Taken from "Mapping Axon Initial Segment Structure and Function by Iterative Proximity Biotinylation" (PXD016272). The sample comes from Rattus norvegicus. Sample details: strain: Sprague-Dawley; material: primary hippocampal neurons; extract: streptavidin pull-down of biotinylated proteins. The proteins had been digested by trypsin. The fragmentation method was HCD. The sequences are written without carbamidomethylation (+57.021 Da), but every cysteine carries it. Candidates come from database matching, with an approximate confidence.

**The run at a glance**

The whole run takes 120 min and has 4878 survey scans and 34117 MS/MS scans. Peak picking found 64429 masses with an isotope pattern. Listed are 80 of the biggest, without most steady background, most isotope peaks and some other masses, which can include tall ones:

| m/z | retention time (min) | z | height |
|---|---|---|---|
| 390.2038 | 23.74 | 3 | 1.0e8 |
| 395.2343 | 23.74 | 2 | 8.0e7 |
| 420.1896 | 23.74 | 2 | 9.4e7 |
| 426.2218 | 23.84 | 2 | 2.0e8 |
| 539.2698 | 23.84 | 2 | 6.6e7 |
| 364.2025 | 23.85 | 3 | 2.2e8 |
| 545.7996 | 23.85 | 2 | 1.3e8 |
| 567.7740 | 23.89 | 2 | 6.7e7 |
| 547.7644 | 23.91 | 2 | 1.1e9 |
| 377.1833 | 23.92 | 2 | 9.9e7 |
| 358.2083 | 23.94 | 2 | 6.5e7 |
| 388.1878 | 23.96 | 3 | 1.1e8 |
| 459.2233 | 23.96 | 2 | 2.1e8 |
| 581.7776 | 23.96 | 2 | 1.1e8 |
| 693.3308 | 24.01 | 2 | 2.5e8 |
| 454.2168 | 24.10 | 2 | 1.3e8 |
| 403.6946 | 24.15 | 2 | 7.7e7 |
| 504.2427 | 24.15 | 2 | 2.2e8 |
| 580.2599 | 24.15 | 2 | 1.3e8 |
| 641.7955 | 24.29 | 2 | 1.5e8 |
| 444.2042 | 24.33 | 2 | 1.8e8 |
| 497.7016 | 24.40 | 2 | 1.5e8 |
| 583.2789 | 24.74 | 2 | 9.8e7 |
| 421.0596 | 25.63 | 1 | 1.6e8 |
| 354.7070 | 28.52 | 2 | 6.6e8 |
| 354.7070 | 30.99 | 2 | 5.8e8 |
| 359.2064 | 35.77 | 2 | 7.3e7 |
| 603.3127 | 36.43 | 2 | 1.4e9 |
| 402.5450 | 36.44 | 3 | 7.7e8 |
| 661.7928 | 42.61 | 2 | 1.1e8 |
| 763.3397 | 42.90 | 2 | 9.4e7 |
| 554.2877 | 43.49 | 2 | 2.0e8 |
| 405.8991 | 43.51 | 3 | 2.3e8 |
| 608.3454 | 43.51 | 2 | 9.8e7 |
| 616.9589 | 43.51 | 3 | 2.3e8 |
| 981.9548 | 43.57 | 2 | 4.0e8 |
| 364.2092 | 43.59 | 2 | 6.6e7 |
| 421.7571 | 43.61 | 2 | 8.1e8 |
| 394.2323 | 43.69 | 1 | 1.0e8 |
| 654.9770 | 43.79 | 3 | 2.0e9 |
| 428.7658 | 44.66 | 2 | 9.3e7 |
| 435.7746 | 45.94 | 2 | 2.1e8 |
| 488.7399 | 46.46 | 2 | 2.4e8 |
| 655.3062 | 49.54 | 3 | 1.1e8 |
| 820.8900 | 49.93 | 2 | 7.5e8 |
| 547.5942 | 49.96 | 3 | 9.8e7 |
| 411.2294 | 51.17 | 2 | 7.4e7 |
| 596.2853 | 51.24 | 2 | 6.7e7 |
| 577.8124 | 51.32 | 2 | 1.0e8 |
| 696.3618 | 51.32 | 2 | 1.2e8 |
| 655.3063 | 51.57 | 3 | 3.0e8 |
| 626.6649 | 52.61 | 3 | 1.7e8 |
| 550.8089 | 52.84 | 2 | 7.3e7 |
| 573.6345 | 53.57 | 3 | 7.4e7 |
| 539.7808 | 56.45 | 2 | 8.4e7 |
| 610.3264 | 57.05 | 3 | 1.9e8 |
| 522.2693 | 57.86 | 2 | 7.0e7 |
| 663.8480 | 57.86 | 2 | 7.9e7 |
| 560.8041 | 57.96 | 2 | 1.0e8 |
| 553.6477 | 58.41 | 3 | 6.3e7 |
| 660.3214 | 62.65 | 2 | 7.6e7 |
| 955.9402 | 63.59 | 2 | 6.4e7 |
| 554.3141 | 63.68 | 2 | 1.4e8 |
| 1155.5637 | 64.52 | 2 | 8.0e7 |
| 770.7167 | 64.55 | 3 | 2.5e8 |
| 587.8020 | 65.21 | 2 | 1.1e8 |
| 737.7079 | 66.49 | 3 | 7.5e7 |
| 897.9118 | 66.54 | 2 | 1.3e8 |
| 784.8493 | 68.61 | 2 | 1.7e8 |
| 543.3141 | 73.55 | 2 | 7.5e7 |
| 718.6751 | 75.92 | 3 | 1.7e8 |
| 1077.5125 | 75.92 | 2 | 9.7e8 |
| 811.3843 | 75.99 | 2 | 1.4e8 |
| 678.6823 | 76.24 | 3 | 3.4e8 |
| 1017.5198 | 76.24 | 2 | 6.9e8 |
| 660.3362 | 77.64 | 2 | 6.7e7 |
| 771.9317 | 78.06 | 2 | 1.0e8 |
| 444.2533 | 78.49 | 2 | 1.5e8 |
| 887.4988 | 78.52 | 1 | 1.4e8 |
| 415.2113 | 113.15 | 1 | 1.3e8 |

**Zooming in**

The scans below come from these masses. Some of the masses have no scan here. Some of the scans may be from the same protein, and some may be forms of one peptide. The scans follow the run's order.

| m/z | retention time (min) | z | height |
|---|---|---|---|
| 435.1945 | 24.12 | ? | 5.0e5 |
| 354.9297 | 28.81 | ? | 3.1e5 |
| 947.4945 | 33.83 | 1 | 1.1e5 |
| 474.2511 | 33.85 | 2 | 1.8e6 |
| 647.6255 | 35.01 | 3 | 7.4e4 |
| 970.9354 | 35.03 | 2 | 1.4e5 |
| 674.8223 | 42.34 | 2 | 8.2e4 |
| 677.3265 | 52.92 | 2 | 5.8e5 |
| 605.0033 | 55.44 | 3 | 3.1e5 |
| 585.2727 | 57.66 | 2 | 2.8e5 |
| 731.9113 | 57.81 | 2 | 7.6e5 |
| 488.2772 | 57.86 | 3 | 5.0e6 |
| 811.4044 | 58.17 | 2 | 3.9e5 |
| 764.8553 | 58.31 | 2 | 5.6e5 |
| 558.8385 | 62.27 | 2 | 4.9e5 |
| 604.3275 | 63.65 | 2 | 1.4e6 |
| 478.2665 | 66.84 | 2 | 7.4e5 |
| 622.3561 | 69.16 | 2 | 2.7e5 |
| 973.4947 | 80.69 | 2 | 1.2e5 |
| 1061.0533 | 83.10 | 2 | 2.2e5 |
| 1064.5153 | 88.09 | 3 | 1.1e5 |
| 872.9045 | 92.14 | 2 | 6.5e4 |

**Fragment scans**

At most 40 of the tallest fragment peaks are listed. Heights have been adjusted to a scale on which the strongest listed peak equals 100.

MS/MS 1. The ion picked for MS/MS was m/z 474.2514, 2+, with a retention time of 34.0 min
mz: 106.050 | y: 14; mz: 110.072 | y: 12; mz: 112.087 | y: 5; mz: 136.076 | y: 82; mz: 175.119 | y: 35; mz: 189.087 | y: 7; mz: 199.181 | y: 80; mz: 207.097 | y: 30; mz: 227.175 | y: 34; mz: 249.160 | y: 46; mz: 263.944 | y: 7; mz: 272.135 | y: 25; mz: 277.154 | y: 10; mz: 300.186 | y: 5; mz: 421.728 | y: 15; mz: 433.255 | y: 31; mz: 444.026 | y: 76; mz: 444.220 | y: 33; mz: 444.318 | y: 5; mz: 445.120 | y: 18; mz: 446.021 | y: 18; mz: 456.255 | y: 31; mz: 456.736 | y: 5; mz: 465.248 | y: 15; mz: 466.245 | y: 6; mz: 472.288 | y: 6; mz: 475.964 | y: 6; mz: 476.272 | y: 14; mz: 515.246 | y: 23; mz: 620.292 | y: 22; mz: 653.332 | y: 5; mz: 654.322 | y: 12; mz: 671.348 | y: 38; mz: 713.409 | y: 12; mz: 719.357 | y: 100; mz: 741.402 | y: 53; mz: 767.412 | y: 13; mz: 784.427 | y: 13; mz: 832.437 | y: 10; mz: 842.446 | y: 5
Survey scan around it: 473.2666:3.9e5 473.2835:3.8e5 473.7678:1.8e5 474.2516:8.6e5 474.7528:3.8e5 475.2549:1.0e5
Putative peptide: YLRPPNTS
ID confidence: confident, 98%
Alternatives: none found
Peak labels: 106.050 [y1] | 207.097 [y2] | 515.246 [y5] | 671.348 [y6] | 784.427 [y7] | 277.154 [b2] | 433.255 [b3] | 741.402 [b6] | 842.446 [b7] | 421.728 [b7 2+] | 189.087 [y2-H2O] | 653.332 [y6-H2O] | 654.322 [y6-NH3] | 767.412 [y7-NH3] | 249.160 [a2] | 713.409 [a6] | 465.248 [prec-H2O 2+] | 112.087 [immonium R-NH3] | 136.076 [immonium Y]

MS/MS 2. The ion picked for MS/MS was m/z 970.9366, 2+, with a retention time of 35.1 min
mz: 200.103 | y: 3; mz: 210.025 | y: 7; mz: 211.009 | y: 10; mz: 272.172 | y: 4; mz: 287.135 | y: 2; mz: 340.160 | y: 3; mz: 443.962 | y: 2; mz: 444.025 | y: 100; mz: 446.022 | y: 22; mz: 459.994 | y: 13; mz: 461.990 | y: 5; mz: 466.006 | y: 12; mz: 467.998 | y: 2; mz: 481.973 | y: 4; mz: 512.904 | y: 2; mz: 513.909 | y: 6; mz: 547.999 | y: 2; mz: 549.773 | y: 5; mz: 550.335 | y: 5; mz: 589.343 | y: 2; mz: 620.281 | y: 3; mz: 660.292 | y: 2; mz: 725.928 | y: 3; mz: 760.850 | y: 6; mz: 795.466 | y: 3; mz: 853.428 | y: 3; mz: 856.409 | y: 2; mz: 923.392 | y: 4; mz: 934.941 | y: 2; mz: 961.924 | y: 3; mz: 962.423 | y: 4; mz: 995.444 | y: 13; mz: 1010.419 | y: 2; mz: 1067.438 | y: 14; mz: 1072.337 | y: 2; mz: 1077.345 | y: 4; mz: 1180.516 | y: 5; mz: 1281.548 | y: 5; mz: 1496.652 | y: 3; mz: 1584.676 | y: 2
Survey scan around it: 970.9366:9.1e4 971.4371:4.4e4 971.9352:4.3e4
Putative peptide: AQSASSQTLGSSTDCSTPR
ID confidence: confident, 99%
Alternatives: none found
Peak labels: 272.172 [y2] | 620.281 [y5] | 923.392 [y8] | 1010.419 [y9] | 1067.438 [y10] | 1180.516 [y11] | 1496.652 [y14] | 200.103 [b2] | 287.135 [b3] | 660.292 [b7] | 340.160 [b4-H2O] | 856.409 [b9-H2O] | 961.924 [prec-H2O 2+] | 962.423 [prec-NH3 2+]

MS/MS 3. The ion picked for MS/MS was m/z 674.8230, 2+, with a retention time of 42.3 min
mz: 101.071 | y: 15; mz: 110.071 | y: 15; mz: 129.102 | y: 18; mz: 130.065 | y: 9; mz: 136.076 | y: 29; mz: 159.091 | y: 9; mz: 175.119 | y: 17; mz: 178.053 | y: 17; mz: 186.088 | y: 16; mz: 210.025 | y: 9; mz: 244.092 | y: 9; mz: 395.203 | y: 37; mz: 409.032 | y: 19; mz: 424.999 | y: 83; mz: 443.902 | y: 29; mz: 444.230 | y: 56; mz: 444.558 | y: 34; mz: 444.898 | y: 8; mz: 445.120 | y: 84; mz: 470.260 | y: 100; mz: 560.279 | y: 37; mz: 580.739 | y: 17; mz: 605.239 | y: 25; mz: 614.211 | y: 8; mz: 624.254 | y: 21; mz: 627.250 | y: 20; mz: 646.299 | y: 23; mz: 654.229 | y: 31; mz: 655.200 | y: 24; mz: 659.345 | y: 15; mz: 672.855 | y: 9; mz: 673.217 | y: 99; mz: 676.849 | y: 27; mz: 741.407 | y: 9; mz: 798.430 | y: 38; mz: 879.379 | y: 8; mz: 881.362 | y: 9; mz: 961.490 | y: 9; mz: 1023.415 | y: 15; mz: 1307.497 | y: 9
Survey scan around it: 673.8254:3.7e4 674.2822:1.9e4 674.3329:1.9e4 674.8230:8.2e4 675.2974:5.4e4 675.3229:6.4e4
Putative peptide: ADGSGYGSALPPEK
ID confidence: fairly confident, 90%
Alternatives: none found
Peak labels: 470.260 [y4] | 741.407 [y7] | 798.430 [y8] | 961.490 [y9] | 244.092 [b3] | 879.379 [b10] | 129.102 [y1-H2O] | 136.076 [immonium Y]

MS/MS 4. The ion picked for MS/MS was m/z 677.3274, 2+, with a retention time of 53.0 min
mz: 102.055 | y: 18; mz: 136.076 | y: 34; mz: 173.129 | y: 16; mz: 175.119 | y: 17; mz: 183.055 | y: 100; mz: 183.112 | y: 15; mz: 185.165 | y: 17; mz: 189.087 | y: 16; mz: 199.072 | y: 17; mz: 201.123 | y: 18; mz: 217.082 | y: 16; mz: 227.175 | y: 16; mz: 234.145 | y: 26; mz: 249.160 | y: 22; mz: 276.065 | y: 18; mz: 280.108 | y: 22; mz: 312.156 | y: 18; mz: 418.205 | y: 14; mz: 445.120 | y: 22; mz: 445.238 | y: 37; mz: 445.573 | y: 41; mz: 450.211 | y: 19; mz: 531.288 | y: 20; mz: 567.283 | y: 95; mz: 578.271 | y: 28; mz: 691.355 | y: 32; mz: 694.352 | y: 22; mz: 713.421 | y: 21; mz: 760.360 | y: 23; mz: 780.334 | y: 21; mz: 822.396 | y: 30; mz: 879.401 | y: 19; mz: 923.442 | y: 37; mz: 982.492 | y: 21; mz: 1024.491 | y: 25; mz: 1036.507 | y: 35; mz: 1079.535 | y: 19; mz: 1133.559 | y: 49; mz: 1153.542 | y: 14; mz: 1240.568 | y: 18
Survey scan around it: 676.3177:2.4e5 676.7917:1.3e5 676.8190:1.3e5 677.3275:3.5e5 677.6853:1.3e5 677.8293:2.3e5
Putative peptide: ISETTMLQSGMR
ID confidence: confident, 99%
Alternatives: none found
Peak labels: 175.119 [y1] | 450.211 [y4] | 578.271 [y5] | 691.355 [y6] | 822.396 [y7] | 923.442 [y8] | 1024.491 [y9] | 1153.542 [y10] | 1240.568 [y11] | 201.123 [b2] | 183.112 [b2-H2O] | 312.156 [b3-H2O] | 173.129 [a2] | 102.055 [immonium E]

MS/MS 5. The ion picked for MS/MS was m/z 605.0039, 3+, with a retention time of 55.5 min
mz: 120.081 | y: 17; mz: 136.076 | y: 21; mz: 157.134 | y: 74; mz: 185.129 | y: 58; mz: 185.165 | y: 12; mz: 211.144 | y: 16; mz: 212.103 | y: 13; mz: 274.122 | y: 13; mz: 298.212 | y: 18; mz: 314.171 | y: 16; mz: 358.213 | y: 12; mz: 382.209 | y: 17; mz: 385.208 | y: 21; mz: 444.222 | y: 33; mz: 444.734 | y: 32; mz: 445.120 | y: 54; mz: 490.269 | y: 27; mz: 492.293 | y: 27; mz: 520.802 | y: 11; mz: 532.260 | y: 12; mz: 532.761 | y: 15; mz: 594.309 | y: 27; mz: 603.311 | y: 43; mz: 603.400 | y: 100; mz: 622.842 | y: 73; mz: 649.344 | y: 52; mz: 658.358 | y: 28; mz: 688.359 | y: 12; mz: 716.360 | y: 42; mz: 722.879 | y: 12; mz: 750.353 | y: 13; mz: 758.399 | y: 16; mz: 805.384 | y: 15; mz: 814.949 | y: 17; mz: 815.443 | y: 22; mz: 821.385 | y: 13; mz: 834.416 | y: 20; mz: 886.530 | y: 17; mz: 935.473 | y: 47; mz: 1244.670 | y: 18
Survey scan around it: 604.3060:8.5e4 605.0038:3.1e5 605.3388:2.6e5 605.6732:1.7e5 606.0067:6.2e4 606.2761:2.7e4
Putative peptide: AILAEAPLVTGQPGPGHGK
ID confidence: fairly confident, 90%
Alternatives: none found
Peak labels: 649.344 [y7] | 834.416 [y9] | 935.473 [y10] | 1244.670 [y13] | 622.842 [y13 2+] | 658.358 [y14 2+] | 722.879 [y15 2+] | 758.399 [y16 2+] | 814.949 [y17 2+] | 185.129 [b2] | 298.212 [b3] | 157.134 [a2] | 212.103 [internal GPG] | 314.171 [internal LAE] | 385.208 [internal LAEA]

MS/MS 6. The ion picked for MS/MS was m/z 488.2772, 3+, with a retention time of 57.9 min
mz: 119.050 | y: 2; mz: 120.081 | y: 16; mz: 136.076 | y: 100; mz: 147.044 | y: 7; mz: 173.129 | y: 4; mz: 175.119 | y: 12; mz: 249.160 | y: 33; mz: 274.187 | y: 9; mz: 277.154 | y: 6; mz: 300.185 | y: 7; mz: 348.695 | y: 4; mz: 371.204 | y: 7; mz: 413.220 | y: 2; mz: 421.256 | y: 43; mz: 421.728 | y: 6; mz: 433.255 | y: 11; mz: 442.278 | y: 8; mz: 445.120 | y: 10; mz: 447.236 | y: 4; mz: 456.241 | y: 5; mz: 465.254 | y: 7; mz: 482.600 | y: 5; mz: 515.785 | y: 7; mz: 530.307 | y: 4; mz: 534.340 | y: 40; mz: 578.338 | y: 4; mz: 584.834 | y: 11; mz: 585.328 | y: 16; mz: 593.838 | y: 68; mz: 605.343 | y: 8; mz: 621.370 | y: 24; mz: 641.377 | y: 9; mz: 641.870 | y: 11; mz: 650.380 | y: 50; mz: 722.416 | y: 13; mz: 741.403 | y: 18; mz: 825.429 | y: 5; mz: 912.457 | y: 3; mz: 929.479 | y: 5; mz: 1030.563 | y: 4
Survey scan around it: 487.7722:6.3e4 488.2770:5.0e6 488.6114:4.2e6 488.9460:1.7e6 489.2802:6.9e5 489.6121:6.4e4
Relative to scan 1, this peptide measures about 515.32 Da heavier. Shared peaks include that scan's b2, b3, b6 and b7 2+. Moved by the same mass: scan 1's y1 to 621.370 (y5 here), y2 to 722.416 (y6 here), y5 to 1030.563 (y9 here).
Putative peptide: YLRPPNTSLFVR
ID confidence: confident, 99%
Alternatives: none found
Peak labels: 175.119 [y1] | 274.187 [y2] | 421.256 [y3] | 534.340 [y4] | 621.370 [y5] | 722.416 [y6] | 1030.563 [y9] | 515.785 [y9 2+] | 593.838 [y10 2+] | 650.380 [y11 2+] | 277.154 [b2] | 433.255 [b3] | 530.307 [b4] | 741.403 [b6] | 371.204 [b6 2+] | 421.728 [b7 2+] | 929.479 [b8] | 584.834 [y10-H2O 2+] | 585.328 [y10-NH3 2+] | 641.377 [y11-H2O 2+] | 641.870 [y11-NH3 2+] | 825.429 [b7-NH3] | 413.220 [b7-NH3 2+] | 912.457 [b8-NH3] | 456.241 [b8-H2O 2+] | 249.160 [a2] | 482.600 [prec-NH3 3+] | 465.254 [internal RPPN] | 120.081 [immonium F] | 136.076 [immonium Y]

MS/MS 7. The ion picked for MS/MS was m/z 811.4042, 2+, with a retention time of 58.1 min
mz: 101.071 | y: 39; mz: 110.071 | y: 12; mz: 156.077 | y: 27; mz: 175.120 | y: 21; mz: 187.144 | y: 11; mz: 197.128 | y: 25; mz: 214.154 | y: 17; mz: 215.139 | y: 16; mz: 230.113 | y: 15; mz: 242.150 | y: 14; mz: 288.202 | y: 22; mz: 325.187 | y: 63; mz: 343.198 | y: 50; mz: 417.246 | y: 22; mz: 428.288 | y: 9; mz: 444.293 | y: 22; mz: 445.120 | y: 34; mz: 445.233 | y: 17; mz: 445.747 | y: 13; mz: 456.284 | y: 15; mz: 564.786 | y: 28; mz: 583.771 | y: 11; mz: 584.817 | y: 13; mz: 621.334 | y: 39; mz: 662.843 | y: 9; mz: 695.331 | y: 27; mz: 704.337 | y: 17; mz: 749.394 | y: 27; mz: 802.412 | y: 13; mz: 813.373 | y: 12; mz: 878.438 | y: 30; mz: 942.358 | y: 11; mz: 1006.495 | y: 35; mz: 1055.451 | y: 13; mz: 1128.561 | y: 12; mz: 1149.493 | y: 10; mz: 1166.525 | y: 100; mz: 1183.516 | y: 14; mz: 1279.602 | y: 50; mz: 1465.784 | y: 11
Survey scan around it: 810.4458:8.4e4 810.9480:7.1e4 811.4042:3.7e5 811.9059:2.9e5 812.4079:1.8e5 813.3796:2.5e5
Putative peptide: LTQICQEQGFEIR
ID confidence: confident, 99%
Alternatives: none found
Peak labels: 175.120 [y1] | 288.202 [y2] | 417.246 [y3] | 621.334 [y5] | 749.394 [y6] | 878.438 [y7] | 1006.495 [y8] | 1166.525 [y9] | 583.771 [y9 2+] | 1279.602 [y10] | 704.337 [y11 2+] | 215.139 [b2] | 343.198 [b3] | 456.284 [b4] | 1149.493 [y9-NH3] | 695.331 [y11-H2O 2+] | 197.128 [b2-H2O] | 325.187 [b3-H2O] | 187.144 [a2] | 428.288 [a4] | 214.154 [internal QI-CO] | 230.113 [internal TQ] | 242.150 [internal QI] | 101.071 [immonium Q]

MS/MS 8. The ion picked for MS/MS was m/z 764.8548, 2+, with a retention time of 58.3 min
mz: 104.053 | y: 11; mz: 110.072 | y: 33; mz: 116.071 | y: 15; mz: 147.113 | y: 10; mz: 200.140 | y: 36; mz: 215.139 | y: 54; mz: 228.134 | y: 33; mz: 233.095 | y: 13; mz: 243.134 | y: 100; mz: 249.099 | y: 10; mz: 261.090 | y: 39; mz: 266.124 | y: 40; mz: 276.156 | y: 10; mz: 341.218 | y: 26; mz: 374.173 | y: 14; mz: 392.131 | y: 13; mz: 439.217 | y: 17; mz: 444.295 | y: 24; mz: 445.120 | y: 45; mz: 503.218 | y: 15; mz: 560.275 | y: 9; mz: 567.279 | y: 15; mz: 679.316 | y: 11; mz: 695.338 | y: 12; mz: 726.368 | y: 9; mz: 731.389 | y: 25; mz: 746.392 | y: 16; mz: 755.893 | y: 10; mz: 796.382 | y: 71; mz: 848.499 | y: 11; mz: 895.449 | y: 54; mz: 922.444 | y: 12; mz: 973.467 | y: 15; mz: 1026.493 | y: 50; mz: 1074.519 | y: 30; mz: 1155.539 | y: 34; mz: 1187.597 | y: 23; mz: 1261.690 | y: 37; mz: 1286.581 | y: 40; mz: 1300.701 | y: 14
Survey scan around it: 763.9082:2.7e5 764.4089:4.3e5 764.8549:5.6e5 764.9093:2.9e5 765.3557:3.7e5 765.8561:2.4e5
Putative peptide: LEMEMVTQQYEK
ID confidence: confident, 99%
Alternatives: none found
Peak labels: 147.113 [y1] | 276.156 [y2] | 439.217 [y3] | 567.279 [y4] | 695.338 [y5] | 796.382 [y6] | 895.449 [y7] | 1026.493 [y8] | 1155.539 [y9] | 1286.581 [y10] | 243.134 [b2] | 374.173 [b3] | 503.218 [b4] | 215.139 [a2] | 233.095 [internal EM-CO] | 261.090 [internal EM] | 392.131 [internal MEM] | 104.053 [immonium M]

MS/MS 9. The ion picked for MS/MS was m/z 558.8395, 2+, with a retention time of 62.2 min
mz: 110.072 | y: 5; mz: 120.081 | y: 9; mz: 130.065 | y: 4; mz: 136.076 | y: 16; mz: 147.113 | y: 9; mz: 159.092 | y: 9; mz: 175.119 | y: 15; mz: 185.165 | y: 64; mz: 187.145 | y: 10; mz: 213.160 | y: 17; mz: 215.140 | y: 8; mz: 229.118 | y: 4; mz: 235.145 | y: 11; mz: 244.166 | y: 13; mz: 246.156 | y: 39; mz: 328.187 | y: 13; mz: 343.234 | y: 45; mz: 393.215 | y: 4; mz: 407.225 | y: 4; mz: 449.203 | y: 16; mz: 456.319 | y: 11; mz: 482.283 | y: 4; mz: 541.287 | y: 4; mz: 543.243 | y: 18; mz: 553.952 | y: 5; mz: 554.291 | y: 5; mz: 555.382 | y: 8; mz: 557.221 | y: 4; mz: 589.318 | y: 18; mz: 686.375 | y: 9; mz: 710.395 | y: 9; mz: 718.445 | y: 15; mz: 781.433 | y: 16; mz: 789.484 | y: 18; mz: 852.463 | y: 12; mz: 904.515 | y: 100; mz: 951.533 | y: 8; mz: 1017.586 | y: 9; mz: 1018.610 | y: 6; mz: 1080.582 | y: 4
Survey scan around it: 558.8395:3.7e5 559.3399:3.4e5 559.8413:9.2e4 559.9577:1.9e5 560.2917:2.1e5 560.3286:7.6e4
Putative peptide: VIDAYVLPVK
ID confidence: confident, 99%
Alternatives: none found
Peak labels: 147.113 [y1] | 343.234 [y3] | 456.319 [y4] | 555.382 [y5] | 718.445 [y6] | 789.484 [y7] | 904.515 [y8] | 1017.586 [y9] | 213.160 [b2] | 328.187 [b3] | 185.165 [a2] | 229.118 [internal ID] | 449.203 [internal DAYV] | 136.076 [immonium Y]

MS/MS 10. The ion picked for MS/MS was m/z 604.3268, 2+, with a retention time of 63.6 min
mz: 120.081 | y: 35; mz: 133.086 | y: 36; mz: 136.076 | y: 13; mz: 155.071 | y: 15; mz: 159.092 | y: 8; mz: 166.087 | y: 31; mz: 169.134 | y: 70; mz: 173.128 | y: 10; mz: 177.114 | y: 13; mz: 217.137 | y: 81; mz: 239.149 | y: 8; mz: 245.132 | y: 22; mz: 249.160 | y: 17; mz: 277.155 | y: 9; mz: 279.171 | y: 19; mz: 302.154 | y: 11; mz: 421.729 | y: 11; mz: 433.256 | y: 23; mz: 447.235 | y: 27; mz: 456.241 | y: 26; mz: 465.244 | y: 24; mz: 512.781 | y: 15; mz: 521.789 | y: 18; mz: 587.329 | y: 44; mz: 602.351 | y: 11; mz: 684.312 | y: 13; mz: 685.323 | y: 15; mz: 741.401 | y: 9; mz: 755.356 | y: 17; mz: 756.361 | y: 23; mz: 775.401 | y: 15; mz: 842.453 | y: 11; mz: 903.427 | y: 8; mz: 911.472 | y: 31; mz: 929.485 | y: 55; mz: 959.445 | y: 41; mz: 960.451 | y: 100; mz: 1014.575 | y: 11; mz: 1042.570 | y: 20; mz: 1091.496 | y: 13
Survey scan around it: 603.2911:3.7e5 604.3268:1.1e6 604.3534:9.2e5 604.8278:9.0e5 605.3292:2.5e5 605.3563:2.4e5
Against scan 6, the neutral mass is about 255.17 Da lighter. The peaks in common include scan 6's b2, b3, b6, b7 2+ and b8. Shifted by that mass: that scan's y3 to 166.087 (y1 here), y4 to 279.171 (y2 here), y9 to 775.401 (y7 here).
Putative peptide: YLRPPNTSLF
ID confidence: confident, 99%
Alternatives: none found
Peak labels: 166.087 [y1] | 279.171 [y2] | 775.401 [y7] | 277.155 [b2] | 433.256 [b3] | 741.401 [b6] | 842.453 [b7] | 421.729 [b7 2+] | 929.485 [b8] | 465.244 [b8 2+] | 1042.570 [b9] | 521.789 [b9 2+] | 911.472 [b8-H2O] | 456.241 [b8-H2O 2+] | 512.781 [b9-H2O 2+] | 249.160 [a2] | 1014.575 [a9] | 120.081 [immonium F] | 136.076 [immonium Y]

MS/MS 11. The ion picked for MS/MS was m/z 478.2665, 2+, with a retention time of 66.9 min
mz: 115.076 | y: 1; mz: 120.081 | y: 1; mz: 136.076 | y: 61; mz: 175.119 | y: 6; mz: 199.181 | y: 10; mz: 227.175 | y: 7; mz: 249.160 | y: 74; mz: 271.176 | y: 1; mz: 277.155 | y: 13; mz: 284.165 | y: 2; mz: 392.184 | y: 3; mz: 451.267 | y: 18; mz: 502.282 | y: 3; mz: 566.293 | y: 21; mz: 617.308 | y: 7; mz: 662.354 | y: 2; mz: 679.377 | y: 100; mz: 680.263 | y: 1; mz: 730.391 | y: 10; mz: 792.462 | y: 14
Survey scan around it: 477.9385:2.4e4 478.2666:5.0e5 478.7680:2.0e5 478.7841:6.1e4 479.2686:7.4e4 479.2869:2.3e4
Putative peptide: YILDYLR
ID confidence: confident, 99%
Alternatives: none found
Peak labels: 175.119 [y1] | 451.267 [y3] | 566.293 [y4] | 679.377 [y5] | 792.462 [y6] | 277.155 [b2] | 271.176 [y2-NH3] | 662.354 [y5-NH3] | 249.160 [a2] | 199.181 [internal IL-CO] | 227.175 [internal IL] | 392.184 [internal LDY] | 136.076 [immonium Y]

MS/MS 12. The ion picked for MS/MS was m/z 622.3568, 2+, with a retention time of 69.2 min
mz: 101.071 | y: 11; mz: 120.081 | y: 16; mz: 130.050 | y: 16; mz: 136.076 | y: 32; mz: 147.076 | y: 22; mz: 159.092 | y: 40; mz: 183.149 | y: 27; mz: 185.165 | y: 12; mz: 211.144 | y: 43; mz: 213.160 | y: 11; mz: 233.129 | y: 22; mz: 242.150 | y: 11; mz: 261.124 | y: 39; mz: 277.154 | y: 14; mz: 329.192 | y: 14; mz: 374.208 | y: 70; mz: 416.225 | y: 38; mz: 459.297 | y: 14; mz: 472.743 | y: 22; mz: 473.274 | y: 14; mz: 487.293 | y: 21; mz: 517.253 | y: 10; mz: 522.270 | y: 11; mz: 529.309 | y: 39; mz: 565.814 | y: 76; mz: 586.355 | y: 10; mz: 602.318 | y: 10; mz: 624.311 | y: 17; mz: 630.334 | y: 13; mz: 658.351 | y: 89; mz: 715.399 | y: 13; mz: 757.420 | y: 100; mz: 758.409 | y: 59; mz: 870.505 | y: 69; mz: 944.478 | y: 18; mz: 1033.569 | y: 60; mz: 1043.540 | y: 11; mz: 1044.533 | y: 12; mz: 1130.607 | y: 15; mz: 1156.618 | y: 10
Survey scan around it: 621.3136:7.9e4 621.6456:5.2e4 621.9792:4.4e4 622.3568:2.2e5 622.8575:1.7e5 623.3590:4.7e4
Putative peptide: LPYLVELSPGR
ID confidence: confident, 99%
Alternatives: none found
Peak labels: 329.192 [y3] | 416.225 [y4] | 529.309 [y5] | 658.351 [y6] | 757.420 [y7] | 870.505 [y8] | 1033.569 [y9] | 565.814 [y10 2+] | 211.144 [b2] | 374.208 [b3] | 487.293 [b4] | 586.355 [b5] | 715.399 [b6] | 183.149 [a2] | 459.297 [a4] | 185.165 [internal LV-CO] | 213.160 [internal LV] | 233.129 [internal PY-CO] | 261.124 [internal PY] | 277.154 [internal YL] | 473.274 [internal PYLV] | 602.318 [internal PYLVE] | 136.076 [immonium Y]

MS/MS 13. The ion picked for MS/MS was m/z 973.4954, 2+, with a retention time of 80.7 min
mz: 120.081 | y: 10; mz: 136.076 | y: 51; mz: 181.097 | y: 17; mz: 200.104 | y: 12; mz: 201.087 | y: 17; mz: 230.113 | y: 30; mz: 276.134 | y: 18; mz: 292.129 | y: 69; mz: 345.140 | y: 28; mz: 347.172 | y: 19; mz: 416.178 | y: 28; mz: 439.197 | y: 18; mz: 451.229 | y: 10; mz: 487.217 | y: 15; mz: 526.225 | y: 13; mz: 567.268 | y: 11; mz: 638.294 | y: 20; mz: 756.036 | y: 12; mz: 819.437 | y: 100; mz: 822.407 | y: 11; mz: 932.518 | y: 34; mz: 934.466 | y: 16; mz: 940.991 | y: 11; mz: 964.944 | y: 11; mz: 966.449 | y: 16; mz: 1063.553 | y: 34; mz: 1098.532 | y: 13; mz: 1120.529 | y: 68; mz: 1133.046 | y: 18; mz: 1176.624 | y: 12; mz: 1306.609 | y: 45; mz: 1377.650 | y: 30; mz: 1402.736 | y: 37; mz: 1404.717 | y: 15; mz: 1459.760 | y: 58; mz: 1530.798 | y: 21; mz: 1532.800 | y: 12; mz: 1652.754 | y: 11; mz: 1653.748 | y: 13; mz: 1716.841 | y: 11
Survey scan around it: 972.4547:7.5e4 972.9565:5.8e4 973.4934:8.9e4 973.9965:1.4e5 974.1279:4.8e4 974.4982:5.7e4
Putative peptide: TQDAAGPELMLPASIEFR
ID confidence: fairly confident, 90%
Alternatives: none found
Peak labels: 451.229 [y3] | 819.437 [y7] | 932.518 [y8] | 1063.553 [y9] | 1402.736 [y12] | 1459.760 [y13] | 1530.798 [y14] | 230.113 [b2] | 345.140 [b3] | 416.178 [b4] | 487.217 [b5] | 526.225 [b6-H2O] | 200.104 [internal AAG] | 120.081 [immonium F]
Further peaks fit a co-eluting peptide: YQFQAWGECDLNTALK [z=2] - 292.129 [b2] | 439.197 [b3] | 638.294 [b5] | 934.466 [y8] | 1120.529 [y10] | 1306.609 [y11] | 1377.650 [y12]

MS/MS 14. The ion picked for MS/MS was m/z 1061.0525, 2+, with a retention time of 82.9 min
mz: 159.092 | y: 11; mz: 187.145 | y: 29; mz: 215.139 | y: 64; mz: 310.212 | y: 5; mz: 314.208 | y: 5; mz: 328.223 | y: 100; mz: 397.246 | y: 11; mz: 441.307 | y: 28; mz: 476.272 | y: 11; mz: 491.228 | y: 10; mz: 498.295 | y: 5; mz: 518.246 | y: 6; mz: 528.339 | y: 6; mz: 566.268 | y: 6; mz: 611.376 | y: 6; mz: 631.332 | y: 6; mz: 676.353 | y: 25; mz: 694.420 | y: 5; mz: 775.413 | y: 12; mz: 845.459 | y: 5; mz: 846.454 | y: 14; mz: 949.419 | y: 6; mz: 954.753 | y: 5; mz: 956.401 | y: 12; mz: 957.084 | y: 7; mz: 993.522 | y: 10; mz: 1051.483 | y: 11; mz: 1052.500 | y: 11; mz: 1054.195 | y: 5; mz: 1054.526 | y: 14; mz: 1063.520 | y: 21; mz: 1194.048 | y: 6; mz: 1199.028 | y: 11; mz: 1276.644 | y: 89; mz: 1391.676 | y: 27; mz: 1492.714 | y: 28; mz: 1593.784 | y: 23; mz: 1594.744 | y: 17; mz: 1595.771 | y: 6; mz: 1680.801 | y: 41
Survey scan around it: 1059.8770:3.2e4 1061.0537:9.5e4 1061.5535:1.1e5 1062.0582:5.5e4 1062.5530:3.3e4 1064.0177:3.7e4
Putative peptide: TILLSTTDPADFAVAESLEK
ID confidence: confident, 99%
Alternatives: none found
Peak labels: 476.272 [y4] | 676.353 [y6] | 775.413 [y7] | 846.454 [y8] | 993.522 [y9] | 1276.644 [y12] | 1391.676 [y13] | 1492.714 [y14] | 1593.784 [y15] | 1680.801 [y16] | 215.139 [b2] | 328.223 [b3] | 441.307 [b4] | 528.339 [b5] | 845.459 [b8] | 310.212 [b3-H2O] | 611.376 [b6-H2O] | 187.145 [a2] | 314.208 [internal LLS]

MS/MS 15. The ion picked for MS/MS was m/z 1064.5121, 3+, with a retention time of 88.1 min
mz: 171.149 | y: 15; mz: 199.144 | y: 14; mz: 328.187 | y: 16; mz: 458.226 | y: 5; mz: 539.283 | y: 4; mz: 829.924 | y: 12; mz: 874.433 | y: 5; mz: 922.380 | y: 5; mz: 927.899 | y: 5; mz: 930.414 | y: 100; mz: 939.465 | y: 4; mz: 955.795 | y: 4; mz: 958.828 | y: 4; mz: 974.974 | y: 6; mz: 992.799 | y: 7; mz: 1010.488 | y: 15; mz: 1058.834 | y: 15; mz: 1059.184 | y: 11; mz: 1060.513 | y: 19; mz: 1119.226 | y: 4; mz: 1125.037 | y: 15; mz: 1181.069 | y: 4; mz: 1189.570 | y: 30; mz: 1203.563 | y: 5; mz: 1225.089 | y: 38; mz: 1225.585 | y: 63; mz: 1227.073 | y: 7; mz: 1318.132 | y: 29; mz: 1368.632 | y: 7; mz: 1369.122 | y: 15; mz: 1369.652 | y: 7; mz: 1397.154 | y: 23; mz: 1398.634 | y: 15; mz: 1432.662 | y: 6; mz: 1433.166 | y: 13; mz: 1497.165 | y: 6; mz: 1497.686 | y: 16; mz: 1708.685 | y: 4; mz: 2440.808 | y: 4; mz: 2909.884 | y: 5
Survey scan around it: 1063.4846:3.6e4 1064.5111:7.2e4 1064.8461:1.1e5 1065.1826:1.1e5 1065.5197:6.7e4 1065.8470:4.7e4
Putative peptide: VVEAGTWAEETAAESIMEELRPSQEAMVK
ID confidence: fairly confident, 90%
Alternatives: none found
Peak labels: 874.433 [y15 2+] | 1060.513 [y19 2+] | 1125.037 [y20 2+] | 1189.570 [y21 2+] | 1225.089 [y22 2+] | 1318.132 [y23 2+] | 1368.632 [y24 2+] | 1397.154 [y25 2+] | 1432.662 [y26 2+] | 199.144 [b2] | 328.187 [b3] | 1181.069 [y21-NH3 2+] | 539.283 [b6-H2O] | 171.149 [a2] | 1058.834 [prec-NH3 3+] | 1225.585 [y22 2+ isotope] | 1433.166 [y26 2+ isotope]

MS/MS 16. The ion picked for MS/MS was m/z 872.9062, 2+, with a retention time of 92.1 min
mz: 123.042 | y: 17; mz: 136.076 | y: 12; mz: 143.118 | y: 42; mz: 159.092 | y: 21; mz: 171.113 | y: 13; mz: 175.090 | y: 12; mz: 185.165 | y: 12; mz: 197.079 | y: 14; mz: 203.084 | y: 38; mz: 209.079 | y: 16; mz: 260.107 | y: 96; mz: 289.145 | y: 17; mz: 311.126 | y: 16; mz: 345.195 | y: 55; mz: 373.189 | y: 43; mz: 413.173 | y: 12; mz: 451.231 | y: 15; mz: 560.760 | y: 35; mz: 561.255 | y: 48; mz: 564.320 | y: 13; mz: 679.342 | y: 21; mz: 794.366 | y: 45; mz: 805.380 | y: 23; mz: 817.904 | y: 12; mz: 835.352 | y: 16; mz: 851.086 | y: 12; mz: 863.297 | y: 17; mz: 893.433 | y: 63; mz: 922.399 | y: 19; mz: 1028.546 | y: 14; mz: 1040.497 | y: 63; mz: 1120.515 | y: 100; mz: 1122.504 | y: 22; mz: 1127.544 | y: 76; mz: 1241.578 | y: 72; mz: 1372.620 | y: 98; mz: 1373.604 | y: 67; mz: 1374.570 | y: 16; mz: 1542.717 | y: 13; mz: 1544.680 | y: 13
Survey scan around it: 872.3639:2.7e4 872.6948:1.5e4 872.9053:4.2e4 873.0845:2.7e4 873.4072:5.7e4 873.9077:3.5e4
Putative peptide: unassigned

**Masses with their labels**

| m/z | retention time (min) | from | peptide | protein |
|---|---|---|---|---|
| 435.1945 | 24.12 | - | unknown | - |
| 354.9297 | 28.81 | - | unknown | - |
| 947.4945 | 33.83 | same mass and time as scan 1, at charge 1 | YLRPPNTS | Srsf10 |
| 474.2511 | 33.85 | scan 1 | YLRPPNTS | Srsf10 |
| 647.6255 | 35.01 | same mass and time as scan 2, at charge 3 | AQSASSQTLGSSTDCSTPR | Tmem266 |
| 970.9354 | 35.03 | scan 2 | AQSASSQTLGSSTDCSTPR | Tmem266 |
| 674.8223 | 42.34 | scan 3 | ADGSGYGSALPPEK | Afdn |
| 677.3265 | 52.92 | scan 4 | ISETTMLQSGMR | Afdn |
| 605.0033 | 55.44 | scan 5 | AILAEAPLVTGQPGPGHGK | Pip5k1c |
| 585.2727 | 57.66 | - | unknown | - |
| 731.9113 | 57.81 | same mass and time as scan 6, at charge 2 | YLRPPNTSLFVR | Srsf10 |
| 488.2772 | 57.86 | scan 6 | YLRPPNTSLFVR | Srsf10 |
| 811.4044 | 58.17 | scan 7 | LTQICQEQGFEIR | Tmem266 |
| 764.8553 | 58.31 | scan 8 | LEMEMVTQQYEK | Tmem266 |
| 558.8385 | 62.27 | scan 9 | VIDAYVLPVK | Tmem266 |
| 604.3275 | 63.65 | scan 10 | YLRPPNTSLF | Srsf10 |
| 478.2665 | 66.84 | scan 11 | YILDYLR | Kctd12 |
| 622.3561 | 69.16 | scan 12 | LPYLVELSPGR | Afdn |
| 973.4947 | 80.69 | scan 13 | TQDAAGPELMLPASIEFR | Afdn |
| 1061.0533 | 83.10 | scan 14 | TILLSTTDPADFAVAESLEK | Afdn |
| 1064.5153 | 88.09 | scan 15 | VVEAGTWAEETAAESIMEELRPSQEAMVK | Tmem266 |
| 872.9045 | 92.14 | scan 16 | unknown | - |

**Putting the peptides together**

- Scans 1, 6 and 10: 3 peptides of Serine and arginine rich splicing factor 10 (Srsf10, A0A8I6A795). These scans cover residues 4-15 of its 262 residues.
- Scans 2, 7, 8, 9 and 15: 5 peptides of Transmembrane protein 266 (Tmem266, D3ZYW8). These scans cover residues 207-228, 240-252, 288-316 and 394-412 of its 529 residues.
- Scans 3, 4, 12, 13 and 14: 5 peptides of Afadin (Afdn, O35889). These scans cover residues 265-284, 370-394, 477-488 and 591-608 of its 1829 residues.